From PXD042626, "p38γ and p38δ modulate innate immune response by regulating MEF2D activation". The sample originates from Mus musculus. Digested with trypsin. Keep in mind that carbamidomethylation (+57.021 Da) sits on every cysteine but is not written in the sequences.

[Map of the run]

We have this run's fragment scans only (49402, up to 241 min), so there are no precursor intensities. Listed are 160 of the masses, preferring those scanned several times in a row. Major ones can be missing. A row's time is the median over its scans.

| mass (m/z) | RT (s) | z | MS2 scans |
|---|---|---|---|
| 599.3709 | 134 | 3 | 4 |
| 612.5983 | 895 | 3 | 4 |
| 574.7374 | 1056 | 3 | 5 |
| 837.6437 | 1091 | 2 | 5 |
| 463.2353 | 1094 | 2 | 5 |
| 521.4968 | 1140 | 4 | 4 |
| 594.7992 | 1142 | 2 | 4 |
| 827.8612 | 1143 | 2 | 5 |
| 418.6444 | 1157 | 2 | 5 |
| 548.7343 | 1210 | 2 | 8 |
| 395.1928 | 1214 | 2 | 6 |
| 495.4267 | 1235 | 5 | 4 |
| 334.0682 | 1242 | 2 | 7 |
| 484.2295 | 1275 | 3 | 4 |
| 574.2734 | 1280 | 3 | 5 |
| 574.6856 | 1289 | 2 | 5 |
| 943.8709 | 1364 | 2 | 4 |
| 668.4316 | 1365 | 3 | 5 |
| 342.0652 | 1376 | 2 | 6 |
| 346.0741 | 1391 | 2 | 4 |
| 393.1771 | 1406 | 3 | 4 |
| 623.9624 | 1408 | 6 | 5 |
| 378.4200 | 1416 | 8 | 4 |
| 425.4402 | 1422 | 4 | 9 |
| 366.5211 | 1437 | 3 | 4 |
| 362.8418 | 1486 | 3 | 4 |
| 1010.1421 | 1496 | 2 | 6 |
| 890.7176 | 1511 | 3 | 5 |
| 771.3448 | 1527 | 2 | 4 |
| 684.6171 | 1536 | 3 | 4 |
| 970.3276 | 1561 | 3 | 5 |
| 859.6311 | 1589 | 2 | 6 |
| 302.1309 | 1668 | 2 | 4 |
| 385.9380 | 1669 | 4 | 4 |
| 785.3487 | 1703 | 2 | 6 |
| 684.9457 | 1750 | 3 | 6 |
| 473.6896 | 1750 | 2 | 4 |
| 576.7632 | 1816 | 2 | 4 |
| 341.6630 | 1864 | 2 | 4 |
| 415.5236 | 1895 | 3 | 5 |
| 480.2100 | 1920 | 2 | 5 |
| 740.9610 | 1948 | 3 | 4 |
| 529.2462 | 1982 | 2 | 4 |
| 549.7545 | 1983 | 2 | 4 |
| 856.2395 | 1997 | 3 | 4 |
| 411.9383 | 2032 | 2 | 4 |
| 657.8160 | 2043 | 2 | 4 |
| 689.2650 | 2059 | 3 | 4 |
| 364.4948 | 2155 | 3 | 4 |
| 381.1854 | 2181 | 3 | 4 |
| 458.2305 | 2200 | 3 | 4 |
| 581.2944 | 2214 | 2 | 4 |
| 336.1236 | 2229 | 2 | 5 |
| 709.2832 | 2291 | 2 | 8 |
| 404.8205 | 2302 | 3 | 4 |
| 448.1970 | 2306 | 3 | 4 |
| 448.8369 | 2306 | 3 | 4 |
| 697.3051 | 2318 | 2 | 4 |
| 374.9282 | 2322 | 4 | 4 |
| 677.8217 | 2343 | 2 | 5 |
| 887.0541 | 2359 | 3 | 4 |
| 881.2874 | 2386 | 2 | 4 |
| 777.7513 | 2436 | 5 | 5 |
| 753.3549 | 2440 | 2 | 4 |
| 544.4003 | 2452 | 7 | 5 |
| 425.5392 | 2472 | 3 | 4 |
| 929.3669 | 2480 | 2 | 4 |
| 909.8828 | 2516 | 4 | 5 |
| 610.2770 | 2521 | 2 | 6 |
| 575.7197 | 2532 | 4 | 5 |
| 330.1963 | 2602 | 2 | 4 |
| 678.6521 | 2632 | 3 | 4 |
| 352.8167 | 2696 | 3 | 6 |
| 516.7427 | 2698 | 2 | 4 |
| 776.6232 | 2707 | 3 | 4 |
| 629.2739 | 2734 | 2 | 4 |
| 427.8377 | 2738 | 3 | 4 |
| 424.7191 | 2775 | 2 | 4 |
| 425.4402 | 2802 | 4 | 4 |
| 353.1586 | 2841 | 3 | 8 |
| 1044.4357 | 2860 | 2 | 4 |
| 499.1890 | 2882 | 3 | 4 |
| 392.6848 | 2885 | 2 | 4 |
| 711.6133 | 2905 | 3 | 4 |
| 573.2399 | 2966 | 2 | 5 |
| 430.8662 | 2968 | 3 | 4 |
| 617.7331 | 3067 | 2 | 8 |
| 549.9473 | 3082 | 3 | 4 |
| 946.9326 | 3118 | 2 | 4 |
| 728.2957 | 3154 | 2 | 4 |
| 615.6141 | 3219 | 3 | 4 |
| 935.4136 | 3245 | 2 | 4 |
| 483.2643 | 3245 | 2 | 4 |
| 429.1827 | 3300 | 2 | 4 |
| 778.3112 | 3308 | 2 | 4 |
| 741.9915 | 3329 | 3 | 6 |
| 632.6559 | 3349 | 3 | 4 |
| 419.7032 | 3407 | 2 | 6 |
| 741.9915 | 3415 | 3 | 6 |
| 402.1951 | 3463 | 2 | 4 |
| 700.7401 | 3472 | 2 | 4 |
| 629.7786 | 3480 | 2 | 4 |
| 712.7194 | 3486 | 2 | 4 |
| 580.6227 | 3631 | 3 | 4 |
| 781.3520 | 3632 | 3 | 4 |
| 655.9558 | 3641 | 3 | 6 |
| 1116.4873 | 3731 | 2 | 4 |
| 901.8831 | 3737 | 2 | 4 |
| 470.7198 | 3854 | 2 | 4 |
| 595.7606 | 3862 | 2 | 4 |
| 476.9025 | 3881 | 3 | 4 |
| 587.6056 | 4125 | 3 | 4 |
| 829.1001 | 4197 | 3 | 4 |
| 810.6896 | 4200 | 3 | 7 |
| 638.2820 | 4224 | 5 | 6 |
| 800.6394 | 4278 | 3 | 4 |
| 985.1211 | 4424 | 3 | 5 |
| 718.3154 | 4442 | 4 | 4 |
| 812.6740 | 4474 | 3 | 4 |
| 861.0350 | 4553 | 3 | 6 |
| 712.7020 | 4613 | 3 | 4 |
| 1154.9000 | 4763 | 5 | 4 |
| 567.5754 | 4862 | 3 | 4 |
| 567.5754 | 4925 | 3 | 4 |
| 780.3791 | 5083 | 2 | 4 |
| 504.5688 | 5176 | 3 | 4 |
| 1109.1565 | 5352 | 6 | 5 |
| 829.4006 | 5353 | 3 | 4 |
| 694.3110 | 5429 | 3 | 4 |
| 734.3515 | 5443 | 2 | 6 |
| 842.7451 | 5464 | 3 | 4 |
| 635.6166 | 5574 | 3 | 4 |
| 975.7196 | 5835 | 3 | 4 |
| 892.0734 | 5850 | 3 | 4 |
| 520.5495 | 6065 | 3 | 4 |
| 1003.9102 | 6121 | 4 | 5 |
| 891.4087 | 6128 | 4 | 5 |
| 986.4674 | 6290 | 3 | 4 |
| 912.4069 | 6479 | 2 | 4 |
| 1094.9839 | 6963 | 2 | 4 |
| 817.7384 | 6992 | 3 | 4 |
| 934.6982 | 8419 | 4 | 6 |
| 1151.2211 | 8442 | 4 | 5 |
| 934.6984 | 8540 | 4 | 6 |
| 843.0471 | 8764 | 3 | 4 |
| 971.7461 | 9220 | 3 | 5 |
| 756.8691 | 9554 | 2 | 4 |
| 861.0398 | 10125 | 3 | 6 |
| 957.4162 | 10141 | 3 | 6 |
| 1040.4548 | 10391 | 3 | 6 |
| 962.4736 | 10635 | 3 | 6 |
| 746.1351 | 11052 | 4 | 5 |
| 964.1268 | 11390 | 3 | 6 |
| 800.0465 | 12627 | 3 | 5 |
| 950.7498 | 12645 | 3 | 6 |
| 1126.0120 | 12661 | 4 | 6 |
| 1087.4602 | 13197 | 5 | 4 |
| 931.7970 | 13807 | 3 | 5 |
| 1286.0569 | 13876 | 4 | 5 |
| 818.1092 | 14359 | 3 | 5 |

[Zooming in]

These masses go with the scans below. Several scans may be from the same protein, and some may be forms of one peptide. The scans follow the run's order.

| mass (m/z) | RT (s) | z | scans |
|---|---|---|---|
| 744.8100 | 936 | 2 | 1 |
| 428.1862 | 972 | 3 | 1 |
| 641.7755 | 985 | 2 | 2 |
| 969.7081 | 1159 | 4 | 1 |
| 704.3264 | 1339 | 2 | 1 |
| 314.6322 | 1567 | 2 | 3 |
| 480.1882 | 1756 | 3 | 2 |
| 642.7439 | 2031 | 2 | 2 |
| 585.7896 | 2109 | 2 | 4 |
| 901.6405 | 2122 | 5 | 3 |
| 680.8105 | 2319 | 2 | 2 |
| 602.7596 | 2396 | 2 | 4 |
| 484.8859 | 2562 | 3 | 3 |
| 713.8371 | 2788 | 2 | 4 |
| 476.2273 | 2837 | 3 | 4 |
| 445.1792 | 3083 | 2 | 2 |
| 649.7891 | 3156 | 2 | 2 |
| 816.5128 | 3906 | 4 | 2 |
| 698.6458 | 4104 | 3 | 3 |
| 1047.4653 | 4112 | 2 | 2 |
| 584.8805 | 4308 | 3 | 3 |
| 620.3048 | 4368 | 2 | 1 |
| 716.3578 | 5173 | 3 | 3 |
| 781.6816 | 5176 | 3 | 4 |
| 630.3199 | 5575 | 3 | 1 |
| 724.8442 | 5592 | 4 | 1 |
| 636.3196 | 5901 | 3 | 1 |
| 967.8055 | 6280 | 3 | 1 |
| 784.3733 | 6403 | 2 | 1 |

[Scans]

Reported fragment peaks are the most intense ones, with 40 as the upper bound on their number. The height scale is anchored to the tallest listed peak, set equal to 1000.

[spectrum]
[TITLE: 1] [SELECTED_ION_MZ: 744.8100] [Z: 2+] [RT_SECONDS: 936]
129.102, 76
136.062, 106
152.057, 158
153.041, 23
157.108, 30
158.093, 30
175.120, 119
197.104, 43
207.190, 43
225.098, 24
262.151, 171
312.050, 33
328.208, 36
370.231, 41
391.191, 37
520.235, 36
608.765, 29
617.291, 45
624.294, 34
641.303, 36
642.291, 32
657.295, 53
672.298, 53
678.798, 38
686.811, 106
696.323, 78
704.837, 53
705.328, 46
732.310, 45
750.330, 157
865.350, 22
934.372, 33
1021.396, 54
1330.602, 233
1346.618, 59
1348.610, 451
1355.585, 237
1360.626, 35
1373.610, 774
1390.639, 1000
What each peak is: y1 = 175.120, y2 = 262.151, y3 = 391.191, y4 = 520.235, y6 = 750.330, y7 = 865.350, b3 = 370.231, y1-H2O = 157.108, y1-NH3 = 158.093, y6-H2O = 732.310, y8-H3PO4 = 934.372, y9-H3PO4 = 1021.396, b2-NH3 = 197.104, b6-H3PO4 = 641.303, b11-H3PO4++ = 608.765
Leading candidate: GRRSS(ph)DTEEESR
Estimated confidence: 0.65
Lower-ranked matches: GRRS(ph)SDTEEESR [0.35]
Localization is not certain.
From: Serine/Arginine-related protein 53 (Rsrc1, Q9DBU6)

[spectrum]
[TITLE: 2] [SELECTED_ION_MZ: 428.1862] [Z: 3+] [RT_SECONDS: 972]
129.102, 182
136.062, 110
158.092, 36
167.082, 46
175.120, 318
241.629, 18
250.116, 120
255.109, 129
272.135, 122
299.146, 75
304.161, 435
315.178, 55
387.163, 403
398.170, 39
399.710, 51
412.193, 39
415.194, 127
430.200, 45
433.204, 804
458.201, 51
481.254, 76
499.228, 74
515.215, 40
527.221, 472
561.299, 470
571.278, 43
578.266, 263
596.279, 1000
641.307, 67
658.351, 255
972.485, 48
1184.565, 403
What each peak is: y1 = 175.120, y2 = 304.161, y3 = 433.204, y4 = 561.299, y5 = 658.351, b2 = 272.135, b3 = 387.163, b4 = 458.201, y1-NH3 = 158.092, y3-H2O = 415.194, y7-H3PO4++ = 399.710, b2-NH3 = 255.109, b5-H3PO4 = 527.221
Leading candidate: DRDAS(ph)PKEER
Estimated confidence: 0.99
From: Probable ATP-dependent RNA helicase DDX23 (Ddx23, D3Z0M9)

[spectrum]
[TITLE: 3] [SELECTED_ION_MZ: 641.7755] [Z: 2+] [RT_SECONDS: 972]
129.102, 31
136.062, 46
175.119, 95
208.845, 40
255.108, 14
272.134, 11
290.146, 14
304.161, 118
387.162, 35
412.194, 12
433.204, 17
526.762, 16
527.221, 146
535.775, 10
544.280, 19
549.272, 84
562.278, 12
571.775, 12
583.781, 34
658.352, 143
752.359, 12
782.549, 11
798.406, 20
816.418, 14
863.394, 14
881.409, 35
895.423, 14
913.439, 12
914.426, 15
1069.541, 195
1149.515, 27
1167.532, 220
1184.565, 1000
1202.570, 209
Same neutral mass as scan 2, in a different charge state and at about the same time. Recurring here: scan 2's b2, b3, y1, y2, y3 and y5.
What each peak is: y1 = 175.119, y2 = 304.161, y3 = 433.204, y5 = 658.352, b2 = 272.134, b3 = 387.162, y7-H3PO4 = 798.406, y8-H3PO4 = 913.439, y9-H3PO4 = 1069.541, y9-H2O = 1149.515, b2-NH3 = 255.108, b5-H3PO4 = 527.221, b8-H3PO4 = 881.409
Leading candidate: DRDAS(ph)PKEER
Estimated confidence: 0.99
From: Probable ATP-dependent RNA helicase DDX23 (Ddx23, D3Z0M9)

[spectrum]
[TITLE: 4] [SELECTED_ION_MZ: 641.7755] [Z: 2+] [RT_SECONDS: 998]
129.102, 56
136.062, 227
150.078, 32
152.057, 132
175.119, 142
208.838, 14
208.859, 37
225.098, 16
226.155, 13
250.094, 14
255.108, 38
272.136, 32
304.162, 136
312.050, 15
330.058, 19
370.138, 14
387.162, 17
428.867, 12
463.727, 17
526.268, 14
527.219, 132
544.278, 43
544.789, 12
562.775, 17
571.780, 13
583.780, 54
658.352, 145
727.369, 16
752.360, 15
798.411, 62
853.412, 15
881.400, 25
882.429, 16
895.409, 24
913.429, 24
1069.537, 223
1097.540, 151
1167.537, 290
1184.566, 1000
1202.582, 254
Same precursor as scan 3 and at about the same time. Shared peaks include scan 3's b2, b3, y1, y2 and y5.
What each peak is: y1 = 175.119, y2 = 304.162, y5 = 658.352, b2 = 272.136, b3 = 387.162, y4-NH3 = 544.278, y6-H3PO4 = 727.369, y7-H3PO4 = 798.411, y9-H3PO4 = 1069.537, b2-NH3 = 255.108, b3-NH3 = 370.138, b5-H3PO4 = 527.219
Leading candidate: DRDAS(ph)PKEER
Estimated confidence: 0.99
From: Probable ATP-dependent RNA helicase DDX23 (Ddx23, D3Z0M9)

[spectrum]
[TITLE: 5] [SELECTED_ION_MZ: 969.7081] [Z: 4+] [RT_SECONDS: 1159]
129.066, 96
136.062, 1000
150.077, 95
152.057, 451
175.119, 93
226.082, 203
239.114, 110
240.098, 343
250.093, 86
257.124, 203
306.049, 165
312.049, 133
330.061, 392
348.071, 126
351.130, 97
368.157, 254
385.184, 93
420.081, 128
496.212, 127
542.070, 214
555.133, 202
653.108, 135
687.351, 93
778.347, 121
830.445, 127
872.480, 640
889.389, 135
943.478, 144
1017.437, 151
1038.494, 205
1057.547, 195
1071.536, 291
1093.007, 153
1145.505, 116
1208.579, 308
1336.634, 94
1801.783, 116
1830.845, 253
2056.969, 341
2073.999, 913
What each peak is: y1 = 175.119, y5 = 687.351, y7 = 943.478, y8 = 1071.536, y9 = 1208.579, y10 = 1336.634, y16 = 2073.999, b2 = 257.124, b3 = 385.184, y16-NH3 = 2056.969, y17-NH3++ = 1093.007, b2-H2O = 239.114, b2-NH3 = 240.098, b3-NH3 = 368.157, b4-NH3 = 496.212, b7-NH3 = 889.389, b8-NH3 = 1017.437, b9-NH3 = 1145.505
Leading candidate: QQQQQQHQQQQQQQPQQQQQQHQQQQQQQR
Estimated confidence: 0.90
From: TBC1 domain family member 5 (Tbc1d5, Q80XQ2)

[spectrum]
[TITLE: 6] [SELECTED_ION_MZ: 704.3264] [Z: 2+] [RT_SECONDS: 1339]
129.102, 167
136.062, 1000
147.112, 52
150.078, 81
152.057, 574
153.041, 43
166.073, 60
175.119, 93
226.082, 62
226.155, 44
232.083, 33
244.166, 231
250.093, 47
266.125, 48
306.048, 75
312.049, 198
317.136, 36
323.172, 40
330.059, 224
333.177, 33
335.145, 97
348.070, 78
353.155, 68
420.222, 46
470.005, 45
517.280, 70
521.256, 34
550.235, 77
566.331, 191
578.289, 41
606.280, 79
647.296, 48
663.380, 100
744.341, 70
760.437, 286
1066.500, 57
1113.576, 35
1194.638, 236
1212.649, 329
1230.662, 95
What each peak is: y1 = 147.112, y2 = 244.166, y5 = 566.331, y6 = 663.380, y7 = 760.437, b3 = 353.155, y1-H2O = 129.102, y2-H2O = 226.155, b3-H2O = 335.145, b5-H3PO4 = 550.235, b6-H3PO4 = 647.296, b7-H3PO4 = 744.341, b10-H3PO4 = 1066.500, int PPQ = 323.172, int PPPQ = 420.222, int PPPPQ = 517.280
Leading candidate: SQHQS(ph)PPPPQPK
Estimated confidence: 0.98
From: Polyadenylate-binding protein-interacting protein 1 (Paip1, F6Y616)

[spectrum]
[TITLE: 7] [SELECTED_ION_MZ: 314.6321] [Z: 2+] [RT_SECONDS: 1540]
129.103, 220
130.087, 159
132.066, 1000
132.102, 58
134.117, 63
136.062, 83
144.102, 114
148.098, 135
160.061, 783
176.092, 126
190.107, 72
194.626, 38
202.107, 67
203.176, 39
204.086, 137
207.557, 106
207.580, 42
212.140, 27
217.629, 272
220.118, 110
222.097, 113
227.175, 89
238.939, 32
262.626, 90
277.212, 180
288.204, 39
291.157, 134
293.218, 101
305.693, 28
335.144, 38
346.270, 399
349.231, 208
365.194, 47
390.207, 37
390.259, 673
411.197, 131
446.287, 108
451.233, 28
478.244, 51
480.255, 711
What each peak is: none made
Leading candidate: none found

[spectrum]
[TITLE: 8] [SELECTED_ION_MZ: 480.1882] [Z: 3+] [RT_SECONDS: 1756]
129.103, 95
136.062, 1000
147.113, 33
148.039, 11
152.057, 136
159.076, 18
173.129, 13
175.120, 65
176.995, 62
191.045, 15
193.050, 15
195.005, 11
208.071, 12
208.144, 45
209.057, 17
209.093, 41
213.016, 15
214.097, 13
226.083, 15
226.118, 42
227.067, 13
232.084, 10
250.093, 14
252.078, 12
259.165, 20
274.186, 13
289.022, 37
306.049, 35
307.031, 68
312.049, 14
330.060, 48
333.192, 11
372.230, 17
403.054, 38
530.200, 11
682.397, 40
What each peak is: none made
Leading candidate: no peptide assigned

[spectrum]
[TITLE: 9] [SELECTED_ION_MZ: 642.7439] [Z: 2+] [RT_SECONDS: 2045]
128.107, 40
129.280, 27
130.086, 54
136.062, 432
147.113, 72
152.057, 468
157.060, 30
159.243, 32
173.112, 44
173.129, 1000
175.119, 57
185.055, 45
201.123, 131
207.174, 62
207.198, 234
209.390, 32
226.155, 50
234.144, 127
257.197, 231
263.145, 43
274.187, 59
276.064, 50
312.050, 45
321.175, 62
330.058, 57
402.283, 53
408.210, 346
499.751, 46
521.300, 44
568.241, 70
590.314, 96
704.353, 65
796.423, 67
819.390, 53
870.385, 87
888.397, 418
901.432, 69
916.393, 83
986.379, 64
What each peak is: y1 = 147.113, y2 = 234.144, y3 = 321.175, y4 = 408.210, y5 = 521.300, b2 = 201.123, y1-NH3 = 130.086, y6-H3PO4 = 590.314, y7-H3PO4 = 704.353, y8-H3PO4 = 819.390, y9-H3PO4 = 986.379, a2 = 173.129
Leading candidate: TVS(ph)DNS(ph)LSSSK
Estimated confidence: 0.95
From: Formin-binding protein 1 (Fnbp1, Q80TY0)

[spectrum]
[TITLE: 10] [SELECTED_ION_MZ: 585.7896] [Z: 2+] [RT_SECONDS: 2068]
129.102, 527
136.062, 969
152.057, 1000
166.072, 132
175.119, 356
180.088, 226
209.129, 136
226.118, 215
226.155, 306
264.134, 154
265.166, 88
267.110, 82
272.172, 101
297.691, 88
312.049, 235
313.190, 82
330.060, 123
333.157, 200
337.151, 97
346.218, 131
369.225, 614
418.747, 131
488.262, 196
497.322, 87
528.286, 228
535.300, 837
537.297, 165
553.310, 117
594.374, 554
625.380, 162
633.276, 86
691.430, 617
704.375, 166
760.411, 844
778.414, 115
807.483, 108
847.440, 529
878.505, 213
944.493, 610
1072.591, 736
What each peak is: y1 = 175.119, y2 = 272.172, y3 = 369.225, y5 = 633.276, b2 = 226.155, b3 = 313.190, y5-H3PO4 = 535.300, y7-H3PO4 = 760.411, y8-H3PO4 = 847.440, y9-H3PO4 = 944.493, b2-NH3 = 209.129, b7-H3PO4 = 704.375
Leading candidate: KPSPQPS(ph)PPR
Estimated confidence: 0.99
From: Cyclin-K (Ccnk, O88874)

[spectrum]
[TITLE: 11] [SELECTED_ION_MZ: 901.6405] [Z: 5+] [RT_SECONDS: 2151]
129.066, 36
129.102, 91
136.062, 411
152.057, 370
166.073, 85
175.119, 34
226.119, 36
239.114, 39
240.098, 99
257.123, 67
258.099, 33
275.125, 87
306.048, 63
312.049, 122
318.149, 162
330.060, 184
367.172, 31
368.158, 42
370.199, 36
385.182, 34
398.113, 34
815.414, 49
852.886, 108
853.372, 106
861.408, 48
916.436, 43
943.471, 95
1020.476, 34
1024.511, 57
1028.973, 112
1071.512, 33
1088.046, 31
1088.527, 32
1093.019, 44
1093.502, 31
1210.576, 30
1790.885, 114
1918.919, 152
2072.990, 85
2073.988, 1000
Compared with scan 5, this peptide measures about 628.36 Da heavier. The peaks in common include scan 5's y1, y7, y8 and y16.
What each peak is: y1 = 175.119, y6 = 815.414, y7 = 943.471, y8 = 1071.512, y16 = 2073.988, b2 = 275.125, b14 = 1790.885, b15 = 1918.919, b17++ = 1088.046, y14-NH3++ = 916.436, y16-NH3++ = 1028.973, y17-NH3++ = 1093.019, b3-H2O = 370.199, int QP = 226.119, int QQ = 257.123, int QQQ = 385.182
Leading candidate: HHLLQQQQQQQHQQQQQQQPQQQQQQHQQQQQQQR
Estimated confidence: 0.90
From: TBC1 domain family member 5 (Tbc1d5, Q80XQ2)

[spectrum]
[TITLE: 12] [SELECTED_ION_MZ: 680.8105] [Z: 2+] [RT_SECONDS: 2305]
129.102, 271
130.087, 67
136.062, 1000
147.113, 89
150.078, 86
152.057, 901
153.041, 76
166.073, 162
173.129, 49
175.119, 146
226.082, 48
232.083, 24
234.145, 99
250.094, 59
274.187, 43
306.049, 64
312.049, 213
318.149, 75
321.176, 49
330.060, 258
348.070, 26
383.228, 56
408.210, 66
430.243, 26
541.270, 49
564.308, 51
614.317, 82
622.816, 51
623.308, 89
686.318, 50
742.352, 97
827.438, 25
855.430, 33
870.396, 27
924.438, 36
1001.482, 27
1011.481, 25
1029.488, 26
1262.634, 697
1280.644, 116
What each peak is: y1 = 147.113, y2 = 234.145, y3 = 321.176, y4 = 408.210, y1-H2O = 129.102, y1-NH3 = 130.087, b5-H3PO4 = 541.270, b7-H3PO4 = 742.352, b8-H3PO4 = 855.430, b10-H3PO4 = 1029.488
Leading candidate: RTVS(ph)DNSLSSSK
Estimated confidence: 0.40
Lower-ranked matches: RT(ph)VSDNSLSSSK [0.40]; RTVSDNS(ph)LSSSK [0.05]
Localization is not certain.
From: Formin-binding protein 1 (Fnbp1, Q80TY0)

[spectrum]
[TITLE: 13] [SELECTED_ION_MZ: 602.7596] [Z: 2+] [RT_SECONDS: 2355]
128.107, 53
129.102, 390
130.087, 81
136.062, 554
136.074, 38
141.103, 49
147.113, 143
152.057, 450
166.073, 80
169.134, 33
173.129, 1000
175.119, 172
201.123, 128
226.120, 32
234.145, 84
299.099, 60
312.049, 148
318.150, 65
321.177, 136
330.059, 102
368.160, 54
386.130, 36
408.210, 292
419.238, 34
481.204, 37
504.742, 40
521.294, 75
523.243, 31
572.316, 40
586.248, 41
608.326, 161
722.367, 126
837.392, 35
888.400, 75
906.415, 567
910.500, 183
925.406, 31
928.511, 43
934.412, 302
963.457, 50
Compared with scan 9, the neutral mass is about 79.97 Da lighter. Shared peaks include that scan's b2, y1, y2, y3, y4 and y5.
What each peak is: y1 = 147.113, y2 = 234.145, y3 = 321.177, y4 = 408.210, y5 = 521.294, y6 = 608.326, y7 = 722.367, y8 = 837.392, b2 = 201.123, y1-H2O = 129.102, y1-NH3 = 130.087, y9-H3PO4 = 906.415, b6-H3PO4 = 586.248, a2 = 173.129
Leading candidate: TVS(ph)DNSLSSSK
Estimated confidence: 0.99
From: Formin-binding protein 1 (Fnbp1, Q80TY0)

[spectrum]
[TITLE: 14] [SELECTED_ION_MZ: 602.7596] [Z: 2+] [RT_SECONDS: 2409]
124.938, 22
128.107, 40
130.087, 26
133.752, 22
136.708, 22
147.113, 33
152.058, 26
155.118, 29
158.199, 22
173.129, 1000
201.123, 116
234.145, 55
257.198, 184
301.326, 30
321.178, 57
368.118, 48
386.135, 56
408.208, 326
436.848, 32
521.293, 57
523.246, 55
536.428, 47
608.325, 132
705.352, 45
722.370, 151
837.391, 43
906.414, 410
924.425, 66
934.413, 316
Same precursor as scan 13. Recurring here: that scan's y1, y2, y3, y4, y5, y6, y7 and y8.
What each peak is: y1 = 147.113, y2 = 234.145, y3 = 321.178, y4 = 408.208, y5 = 521.293, y6 = 608.325, y7 = 722.370, y8 = 837.391, b2 = 201.123, b3 = 368.118, y1-NH3 = 130.087, y9-H3PO4 = 906.414, a2 = 173.129
Leading candidate: TVS(ph)DNSLSSSK
Estimated confidence: 0.85
Lower-ranked matches: T(ph)VSDNSLSSSK [0.10]
Localization is not certain.
From: Formin-binding protein 1 (Fnbp1, Q80TY0)

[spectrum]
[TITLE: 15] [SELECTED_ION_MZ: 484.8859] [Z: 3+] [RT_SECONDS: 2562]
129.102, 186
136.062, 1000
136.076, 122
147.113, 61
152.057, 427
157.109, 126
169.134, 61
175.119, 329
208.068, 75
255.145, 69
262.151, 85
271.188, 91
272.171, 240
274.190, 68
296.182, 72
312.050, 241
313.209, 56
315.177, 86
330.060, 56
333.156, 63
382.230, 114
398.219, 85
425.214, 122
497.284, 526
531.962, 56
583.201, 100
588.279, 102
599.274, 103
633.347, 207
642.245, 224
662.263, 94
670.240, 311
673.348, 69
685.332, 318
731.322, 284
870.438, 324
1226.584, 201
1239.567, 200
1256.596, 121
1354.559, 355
What each peak is: y1 = 175.119, y2 = 272.171, y4 = 497.284, b3 = 315.177, y1-H2O = 157.109, y2-NH3 = 255.145, b4-H3PO4 = 398.219, b6-H3PO4 = 662.263
Leading candidate: ARST(ph)PS(ph)PVPQPR
Estimated confidence: 0.95
From: Histone-lysine N-methyltransferase, H3 lysine-79 specific (Dot1l, H9LAN6)

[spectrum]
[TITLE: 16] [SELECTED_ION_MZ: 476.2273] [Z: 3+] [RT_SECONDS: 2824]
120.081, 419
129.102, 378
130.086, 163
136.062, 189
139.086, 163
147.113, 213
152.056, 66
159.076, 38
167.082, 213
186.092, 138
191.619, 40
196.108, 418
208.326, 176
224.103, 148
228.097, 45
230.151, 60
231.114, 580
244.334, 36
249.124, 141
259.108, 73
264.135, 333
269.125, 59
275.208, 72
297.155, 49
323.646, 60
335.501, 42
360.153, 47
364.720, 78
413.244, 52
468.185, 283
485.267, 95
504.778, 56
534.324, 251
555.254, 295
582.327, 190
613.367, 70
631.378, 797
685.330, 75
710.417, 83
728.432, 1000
What each peak is: y1 = 147.113, y2 = 275.208, y5 = 534.324, y6 = 631.378, y7 = 728.432, y7++ = 364.720, y8++ = 413.244, y1-H2O = 129.102, y1-NH3 = 130.086, y6-H2O = 613.367, y7-H2O = 710.417, b2-H2O = 259.108, b3-H2O = 360.153, a2 = 249.124, int TG = 159.076, int TK = 230.151, int PPSATK = 582.327, Imm-F = 120.081
Leading candidate: EFTGS(ph)PPPSATKK
Estimated confidence: 0.50
Lower-ranked matches: EFT(ph)GSPPPSATKK [0.50]
Localization is not certain.
From: TBC1 domain family member 5 (Tbc1d5, Q80XQ2)

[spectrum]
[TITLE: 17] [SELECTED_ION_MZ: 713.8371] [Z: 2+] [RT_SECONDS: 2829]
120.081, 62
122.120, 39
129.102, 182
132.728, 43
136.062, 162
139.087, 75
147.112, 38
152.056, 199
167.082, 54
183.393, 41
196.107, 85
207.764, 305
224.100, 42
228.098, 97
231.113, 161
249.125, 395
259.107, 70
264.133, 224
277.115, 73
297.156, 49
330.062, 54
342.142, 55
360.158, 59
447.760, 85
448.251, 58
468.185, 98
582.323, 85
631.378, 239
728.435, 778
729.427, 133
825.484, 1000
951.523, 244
What each peak is: y1 = 147.112, y6 = 631.378, y7 = 728.435, y8 = 825.484, b2 = 277.115, y1-H2O = 129.102, y9-H3PO4++ = 447.760, y10-H3PO4 = 951.523, b2-H2O = 259.107, b3-H2O = 360.158, a2 = 249.125, int PPSATK = 582.323, Imm-F = 120.081
Leading candidate: EFTGS(ph)PPPSATKK
Estimated confidence: 0.98
From: TBC1 domain family member 5 (Tbc1d5, Q80XQ2)

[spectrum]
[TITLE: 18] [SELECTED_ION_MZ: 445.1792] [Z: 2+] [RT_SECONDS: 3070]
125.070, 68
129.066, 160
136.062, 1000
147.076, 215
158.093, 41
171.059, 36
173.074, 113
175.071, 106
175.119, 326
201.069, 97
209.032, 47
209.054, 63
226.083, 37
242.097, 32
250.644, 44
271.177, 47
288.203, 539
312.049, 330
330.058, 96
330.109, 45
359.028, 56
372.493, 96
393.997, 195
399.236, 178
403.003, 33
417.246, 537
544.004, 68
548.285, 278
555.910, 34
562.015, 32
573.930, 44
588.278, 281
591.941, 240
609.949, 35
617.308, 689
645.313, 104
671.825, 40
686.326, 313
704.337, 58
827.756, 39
What each peak is: y1 = 175.119, y2 = 288.203, y3 = 417.246, y4 = 548.285, b2 = 175.071, y1-NH3 = 158.093, y2-NH3 = 271.177, y3-H2O = 399.236, y5-H3PO4 = 617.308, y6-H3PO4 = 704.337, a2 = 147.076
Leading candidate: SSS(ph)MEIR
Estimated confidence: 0.98
From: Guanine nucleotide exchange factor for Rab-3A (Rab3il1, Q8VDV3)

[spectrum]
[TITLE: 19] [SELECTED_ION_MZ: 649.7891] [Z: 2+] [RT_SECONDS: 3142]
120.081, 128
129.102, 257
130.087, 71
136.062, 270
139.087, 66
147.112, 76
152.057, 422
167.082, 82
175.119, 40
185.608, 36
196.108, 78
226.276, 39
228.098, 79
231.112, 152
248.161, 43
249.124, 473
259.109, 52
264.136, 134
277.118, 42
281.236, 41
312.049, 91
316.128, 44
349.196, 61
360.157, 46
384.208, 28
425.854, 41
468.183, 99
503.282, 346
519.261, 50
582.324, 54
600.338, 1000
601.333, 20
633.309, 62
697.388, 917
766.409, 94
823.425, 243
Compared with scan 17, this peptide measures about 128.10 Da lighter. The peaks in common include that scan's b2 and y1. Shifted by that mass: that scan's y6 to 503.282 (y5 here), y7 to 600.338 (y6 here), y8 to 697.388 (y7 here).
What each peak is: y1 = 147.112, y2 = 248.161, y5 = 503.282, y6 = 600.338, y7 = 697.388, y7++ = 349.196, b2 = 277.118, y1-H2O = 129.102, y1-NH3 = 130.087, y6-H2O = 582.324, y8-H3PO4 = 766.409, y9-H3PO4 = 823.425, b2-H2O = 259.109, b3-H2O = 360.157, a2 = 249.124, Imm-F = 120.081
Leading candidate: EFTGS(ph)PPPSATK
Estimated confidence: 0.98
From: TBC1 domain family member 5 (Tbc1d5, Q80XQ2)

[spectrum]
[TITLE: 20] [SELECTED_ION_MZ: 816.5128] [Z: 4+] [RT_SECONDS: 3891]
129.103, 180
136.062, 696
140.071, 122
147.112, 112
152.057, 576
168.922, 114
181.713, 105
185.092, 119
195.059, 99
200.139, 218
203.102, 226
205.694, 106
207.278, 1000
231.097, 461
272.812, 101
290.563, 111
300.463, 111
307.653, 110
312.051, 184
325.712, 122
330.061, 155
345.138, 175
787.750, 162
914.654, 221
What each peak is: none made
Leading candidate: no confident match

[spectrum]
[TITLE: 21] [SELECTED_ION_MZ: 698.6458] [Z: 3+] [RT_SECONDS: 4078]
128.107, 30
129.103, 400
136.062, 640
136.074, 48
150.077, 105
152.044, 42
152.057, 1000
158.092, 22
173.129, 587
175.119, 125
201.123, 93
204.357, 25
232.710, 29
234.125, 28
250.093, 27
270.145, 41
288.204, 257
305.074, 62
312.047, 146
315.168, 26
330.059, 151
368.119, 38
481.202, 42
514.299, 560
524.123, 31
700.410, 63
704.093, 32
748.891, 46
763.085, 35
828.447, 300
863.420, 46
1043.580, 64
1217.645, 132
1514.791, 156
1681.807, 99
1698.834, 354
Relative to scan 9, the neutral mass is about 809.44 Da heavier. Shared peaks include that scan's b2. Moved by the same mass: scan 9's y2 to 1043.580 (y9 here), y4 to 1217.645 (y11 here).
What each peak is: y1 = 175.119, y2 = 288.204, y4 = 514.299, y7 = 828.447, y9 = 1043.580, y11 = 1217.645, b2 = 201.123, b3 = 368.119, y1-NH3 = 158.092, b3-H3PO4 = 270.145, a2 = 173.129, int KEG = 315.168
Leading candidate: TVS(ph)DNS(ph)LSSSKEGKPELR
Estimated confidence: 0.80
Lower-ranked matches: another sequence or form [0.20]
From: Formin-binding protein 1 (Fnbp1, Q80TY0), if the peptide is right

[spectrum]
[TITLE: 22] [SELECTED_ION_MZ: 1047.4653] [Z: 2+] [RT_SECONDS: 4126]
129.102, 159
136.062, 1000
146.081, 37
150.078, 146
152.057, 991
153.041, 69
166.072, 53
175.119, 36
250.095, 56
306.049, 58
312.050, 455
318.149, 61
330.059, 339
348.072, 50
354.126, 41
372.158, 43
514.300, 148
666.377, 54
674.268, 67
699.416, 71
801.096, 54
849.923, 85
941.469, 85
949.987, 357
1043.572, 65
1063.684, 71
What each peak is: y1 = 175.119, y4 = 514.300, y6 = 699.416, y9 = 1043.572
Leading candidate: T(ph)VSDNSLSS(ph)SKEGKPELR
Estimated confidence: 0.10
Lower-ranked matches: T(ph)VS(ph)DNSLSSSKEGKPELR [0.05]; T(ph)VSDNS(ph)LSSSKEGKPELR [0.05]; T(ph)VSDNSLS(ph)SSKEGKPELR [0.05]; another sequence or form [0.75]
Localization is not certain.
From: Formin-binding protein 1 (Fnbp1, Q80TY0), if the peptide is right

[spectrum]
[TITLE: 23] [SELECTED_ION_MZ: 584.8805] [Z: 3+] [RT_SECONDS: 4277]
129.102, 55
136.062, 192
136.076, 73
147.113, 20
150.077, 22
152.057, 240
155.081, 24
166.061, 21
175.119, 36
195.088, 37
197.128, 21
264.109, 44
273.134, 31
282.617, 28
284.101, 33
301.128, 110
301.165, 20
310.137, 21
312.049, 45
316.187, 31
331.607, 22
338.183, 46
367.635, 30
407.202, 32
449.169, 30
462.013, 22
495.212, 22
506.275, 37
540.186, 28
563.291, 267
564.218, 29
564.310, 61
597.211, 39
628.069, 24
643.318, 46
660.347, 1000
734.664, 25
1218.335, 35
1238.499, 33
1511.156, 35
What each peak is: y1 = 175.119, y2 = 338.183, b2 = 301.128, b4 = 495.212, b5++ = 331.607, y3-H3PO4 = 407.202, y4-H3PO4 = 506.275, y5-H3PO4 = 563.291, y6-H3PO4 = 660.347, b5-H3PO4++ = 282.617, b8-H3PO4++ = 449.169, a2 = 273.134, int PG = 155.081, int HG = 195.088, Imm-Y = 136.076
Leading candidate: YHGHS(ph)MSDPGVS(ph)YR
Estimated confidence: 0.90
Lower-ranked matches: YHGHSMS(ph)DPGVS(ph)YR [0.05]
Localization is not certain.
From: Pyruvate dehydrogenase E1 component subunit alpha, somatic form, mitochondrial (Pdha1, P35486)

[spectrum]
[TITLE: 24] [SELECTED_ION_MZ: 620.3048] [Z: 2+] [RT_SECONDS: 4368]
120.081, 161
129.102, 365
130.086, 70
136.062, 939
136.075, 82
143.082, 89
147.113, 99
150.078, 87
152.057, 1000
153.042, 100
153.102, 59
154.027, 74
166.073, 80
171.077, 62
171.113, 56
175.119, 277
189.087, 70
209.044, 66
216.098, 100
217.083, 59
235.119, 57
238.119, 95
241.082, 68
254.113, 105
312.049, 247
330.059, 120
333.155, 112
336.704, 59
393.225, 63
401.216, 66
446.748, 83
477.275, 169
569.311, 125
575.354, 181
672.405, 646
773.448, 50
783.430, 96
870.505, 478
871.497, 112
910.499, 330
What each peak is: y1 = 175.119, y5 = 575.354, y6 = 672.405, y6++ = 336.704, y7 = 773.448, y8 = 870.505, b2 = 189.087, y9-H3PO4++ = 477.275, b2-H2O = 171.077
Leading candidate: STT(ph)PTPSVITR
Estimated confidence: 0.98
From: Zinc finger protein 516 (Znf516, Q7TSH3)

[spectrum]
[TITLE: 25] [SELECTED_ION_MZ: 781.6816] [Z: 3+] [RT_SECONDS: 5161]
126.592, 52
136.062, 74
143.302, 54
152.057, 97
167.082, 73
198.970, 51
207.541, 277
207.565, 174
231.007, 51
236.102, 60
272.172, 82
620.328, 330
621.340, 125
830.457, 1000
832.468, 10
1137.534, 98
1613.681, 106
What each peak is: y2 = 272.172, y5 = 620.328, y7 = 830.457
Leading candidate: MYSPS(ph)PSDGPASQQPLPNHPR
Estimated confidence: 0.20
Lower-ranked matches: MYS(ph)PSPSDGPASQQPLPNHPR [0.20]; MYSPSPSDGPAS(ph)QQPLPNHPR [0.05]; MYSPSPS(ph)DGPASQQPLPNHPR [0.05]; another sequence or form [0.50]
Localization is not certain.
From: Protein transport protein Sec16A (Sec16a, E9QAT4), if the peptide is right

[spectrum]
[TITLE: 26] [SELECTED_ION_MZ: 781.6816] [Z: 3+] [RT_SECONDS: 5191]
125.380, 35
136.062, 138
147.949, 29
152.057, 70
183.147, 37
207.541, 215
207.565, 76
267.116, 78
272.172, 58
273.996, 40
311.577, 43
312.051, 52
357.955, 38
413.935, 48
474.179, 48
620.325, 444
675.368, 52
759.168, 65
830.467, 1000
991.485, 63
What each peak is: y2 = 272.172, y5 = 620.325, y7 = 830.467, a2 = 267.116
Leading candidate: MYSPS(ph)PSDGPASQQPLPNHPR
Estimated confidence: 0.20
Lower-ranked matches: MYS(ph)PSPSDGPASQQPLPNHPR [0.20]; MYSPSPSDGPAS(ph)QQPLPNHPR [0.10]; MYSPSPS(ph)DGPASQQPLPNHPR [0.05]; another sequence or form [0.45]
Localization is not certain.
From: Protein transport protein Sec16A (Sec16a, E9QAT4), if the peptide is right

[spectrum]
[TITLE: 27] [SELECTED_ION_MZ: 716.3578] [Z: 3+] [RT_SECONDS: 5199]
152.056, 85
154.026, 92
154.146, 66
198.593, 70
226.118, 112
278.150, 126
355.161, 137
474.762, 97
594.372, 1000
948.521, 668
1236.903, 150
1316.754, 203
What each peak is: y5 = 594.372, y8 = 948.521, y8++ = 474.762, y12 = 1316.754, int PQ = 226.118, int PQE = 355.161
Leading candidate: SAT(ph)PPPAEPASLPQEPPKPR
Estimated confidence: 0.40
Lower-ranked matches: S(ph)ATPPPAEPASLPQEPPKPR [0.15]; another sequence or form [0.45]
Localization is not certain.
From: Ras GTPase-activating protein-binding protein 2 (G3bp2, Q3U931), if the peptide is right

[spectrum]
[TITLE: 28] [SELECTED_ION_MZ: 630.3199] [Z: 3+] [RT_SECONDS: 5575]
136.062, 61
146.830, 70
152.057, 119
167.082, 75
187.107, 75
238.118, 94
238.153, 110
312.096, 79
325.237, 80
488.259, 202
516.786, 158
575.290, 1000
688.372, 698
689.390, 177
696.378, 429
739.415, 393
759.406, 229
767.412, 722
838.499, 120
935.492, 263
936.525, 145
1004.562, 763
What each peak is: y5 = 488.259, y6 = 575.290, y7 = 688.372, y8 = 759.406, b8 = 696.378, b9 = 767.412, b11-H3PO4 = 935.492, b12-H3PO4++ = 516.786, a9 = 739.415
Leading candidate: RPAGGSLGAVS(ph)PALSGGQAR
Estimated confidence: 0.90
From: Ras-related protein Rab-12 (Rab12, P35283)

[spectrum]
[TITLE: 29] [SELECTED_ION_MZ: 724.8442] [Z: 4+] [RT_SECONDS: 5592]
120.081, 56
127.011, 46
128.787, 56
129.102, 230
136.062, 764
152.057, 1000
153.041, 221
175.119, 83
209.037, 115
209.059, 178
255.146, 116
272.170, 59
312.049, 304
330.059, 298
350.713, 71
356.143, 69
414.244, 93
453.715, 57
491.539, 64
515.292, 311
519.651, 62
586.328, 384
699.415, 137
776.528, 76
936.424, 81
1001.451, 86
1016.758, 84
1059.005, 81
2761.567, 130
What each peak is: y1 = 175.119, y2 = 272.170, y4 = 414.244, y5 = 515.292, y6 = 586.328, y7 = 699.415, y2-NH3 = 255.146, int PEE = 356.143
Leading candidate: LGS(ph)GPDSEHRKPEEPEDSAVIATAAPR
Estimated confidence: 0.20
Lower-ranked matches: LGSGPDSEHRKPEEPEDS(ph)AVIATAAPR [0.20]; LGSGPDS(ph)EHRKPEEPEDSAVIATAAPR [0.15]; another sequence or form [0.45]
Localization is not certain.
From: PWWP domain-containing protein 2B (Pwwp2b, E9Q9M8), if the peptide is right

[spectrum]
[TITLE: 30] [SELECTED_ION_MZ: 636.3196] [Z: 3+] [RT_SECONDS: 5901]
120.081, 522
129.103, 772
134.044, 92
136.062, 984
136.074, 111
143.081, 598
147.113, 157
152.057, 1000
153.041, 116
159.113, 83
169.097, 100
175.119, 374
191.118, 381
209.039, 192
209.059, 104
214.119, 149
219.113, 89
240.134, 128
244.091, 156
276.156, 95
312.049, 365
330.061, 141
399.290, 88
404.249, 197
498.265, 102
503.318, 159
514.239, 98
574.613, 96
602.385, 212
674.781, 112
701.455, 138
What each peak is: y1 = 147.113, y2 = 276.156, y3 = 404.249, y4 = 503.318, y5 = 602.385, y6 = 701.455, b2 = 143.081, b3 = 214.119, y1-H2O = 129.103, Imm-F = 120.081
Leading candidate: AAAFEDQENETVVVKEK
Estimated confidence: 0.99
From: Talin-1 (Tln1, P26039)

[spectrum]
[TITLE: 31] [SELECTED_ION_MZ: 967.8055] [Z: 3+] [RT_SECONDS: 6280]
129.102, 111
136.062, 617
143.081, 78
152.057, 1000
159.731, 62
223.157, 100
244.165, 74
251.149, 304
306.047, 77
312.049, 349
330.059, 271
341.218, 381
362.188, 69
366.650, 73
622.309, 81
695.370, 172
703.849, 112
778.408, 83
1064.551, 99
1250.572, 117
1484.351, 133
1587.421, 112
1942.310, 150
What each peak is: y2 = 244.165, y3 = 341.218, y6 = 695.370, b2 = 251.149, y1-H2O = 129.102, a2 = 223.157
Leading candidate: HLEELEEKSAT(ph)PPPAEPASLPQEPPK
Estimated confidence: 0.40
Lower-ranked matches: HLEELEEKS(ph)ATPPPAEPASLPQEPPK [0.10]; HLEELEEKSATPPPAEPAS(ph)LPQEPPK [0.10]; another sequence or form [0.40]
Localization is not certain.
From: Ras GTPase-activating protein-binding protein 2 (G3bp2, Q3U931), if the peptide is right

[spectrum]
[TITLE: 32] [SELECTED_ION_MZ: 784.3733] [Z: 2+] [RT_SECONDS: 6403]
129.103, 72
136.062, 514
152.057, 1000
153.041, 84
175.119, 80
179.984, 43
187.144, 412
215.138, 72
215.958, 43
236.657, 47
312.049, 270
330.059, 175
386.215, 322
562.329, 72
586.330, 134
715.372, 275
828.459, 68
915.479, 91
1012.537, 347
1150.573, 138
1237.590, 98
What each peak is: y1 = 175.119, y4 = 386.215, y6 = 586.330, y7 = 715.372, y8 = 828.459, y9 = 915.479, y10 = 1012.537, b2 = 215.138, a2 = 187.144
Leading candidate: TISSS(ph)PSIESLPGGR
Estimated confidence: 0.55
Lower-ranked matches: TISS(ph)SPSIESLPGGR [0.20]; TIS(ph)SSPSIESLPGGR [0.20]
Localization is not certain.
From: TBC1 domain family member 5 (Tbc1d5, Q80XQ2)

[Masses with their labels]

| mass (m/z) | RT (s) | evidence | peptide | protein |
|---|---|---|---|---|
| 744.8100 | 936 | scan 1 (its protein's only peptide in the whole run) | GRRSS(ph)DTEEESR (site uncertain) | Rsrc1 (rests on one peptide) |
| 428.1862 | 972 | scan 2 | DRDAS(ph)PKEER | Ddx23 |
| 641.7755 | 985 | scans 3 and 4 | DRDAS(ph)PKEER | Ddx23 |
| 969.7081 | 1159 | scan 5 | QQQQQQHQQQQQQQPQQQQQQHQQQQQQQR | Tbc1d5 |
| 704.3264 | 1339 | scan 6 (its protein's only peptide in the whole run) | SQHQS(ph)PPPPQPK | Paip1 (rests on one peptide) |
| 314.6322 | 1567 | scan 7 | no label | - |
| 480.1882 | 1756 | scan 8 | no label | - |
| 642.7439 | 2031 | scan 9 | TVS(ph)DNS(ph)LSSSK | Fnbp1 |
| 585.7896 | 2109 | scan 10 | KPSPQPS(ph)PPR | Ccnk |
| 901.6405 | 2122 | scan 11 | HHLLQQQQQQQHQQQQQQQPQQQQQQHQQQQQQQR | Tbc1d5 |
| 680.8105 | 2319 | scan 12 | RTVS(ph)DNSLSSSK (site uncertain) | Fnbp1 |
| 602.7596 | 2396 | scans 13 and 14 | TVS(ph)DNSLSSSK | Fnbp1 |
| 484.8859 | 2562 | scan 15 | ARST(ph)PS(ph)PVPQPR | Dot1l |
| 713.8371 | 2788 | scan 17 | EFTGS(ph)PPPSATKK | Tbc1d5 |
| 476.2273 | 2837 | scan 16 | EFTGS(ph)PPPSATKK (site uncertain) | Tbc1d5 |
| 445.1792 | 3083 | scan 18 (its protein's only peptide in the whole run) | SSS(ph)MEIR | Rab3il1 (rests on one peptide) |
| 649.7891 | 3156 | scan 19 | EFTGS(ph)PPPSATK | Tbc1d5 |
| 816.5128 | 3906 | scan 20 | no label | - |
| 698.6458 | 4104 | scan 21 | TVS(ph)DNS(ph)LSSSKEGKPELR (uncertain) | Fnbp1, if the peptide is right |
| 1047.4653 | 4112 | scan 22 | T(ph)VSDNSLSS(ph)SKEGKPELR (only a guess) | Fnbp1, if the peptide is right |
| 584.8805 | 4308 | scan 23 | YHGHS(ph)MSDPGVS(ph)YR (site uncertain) | Pdha1 |
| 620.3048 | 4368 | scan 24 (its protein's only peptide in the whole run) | STT(ph)PTPSVITR | Znf516 (rests on one peptide) |
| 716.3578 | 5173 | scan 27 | SAT(ph)PPPAEPASLPQEPPKPR (only a guess) | G3bp2, if the peptide is right |
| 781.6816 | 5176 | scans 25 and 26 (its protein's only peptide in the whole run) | MYSPS(ph)PSDGPASQQPLPNHPR (only a guess) | Sec16a, if the peptide is right (rests on one peptide) |
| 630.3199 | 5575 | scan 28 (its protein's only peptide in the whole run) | RPAGGSLGAVS(ph)PALSGGQAR | Rab12 (rests on one peptide) |
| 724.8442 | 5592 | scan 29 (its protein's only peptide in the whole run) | LGS(ph)GPDSEHRKPEEPEDSAVIATAAPR (only a guess) | Pwwp2b, if the peptide is right (rests on one peptide) |
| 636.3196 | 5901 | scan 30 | AAAFEDQENETVVVKEK | Tln1 |
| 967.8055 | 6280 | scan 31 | HLEELEEKSAT(ph)PPPAEPASLPQEPPK (only a guess) | G3bp2, if the peptide is right |
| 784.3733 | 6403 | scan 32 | TISSS(ph)PSIESLPGGR (site uncertain) | Tbc1d5 |

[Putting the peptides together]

- Scans 5, 11, 16, 17, 19 and 32: 5 peptides of TBC1 domain family member 5 (Tbc1d5, Q80XQ2). These scans cover residues 506-540 and 559-586 of its 815 residues.
- Scans 9, 12, 13 and 14: 2 peptides of Formin-binding protein 1 (Fnbp1, Q80TY0). These scans cover residues 293-304 of its 616 residues. Scans 21 and 22 may belong here too.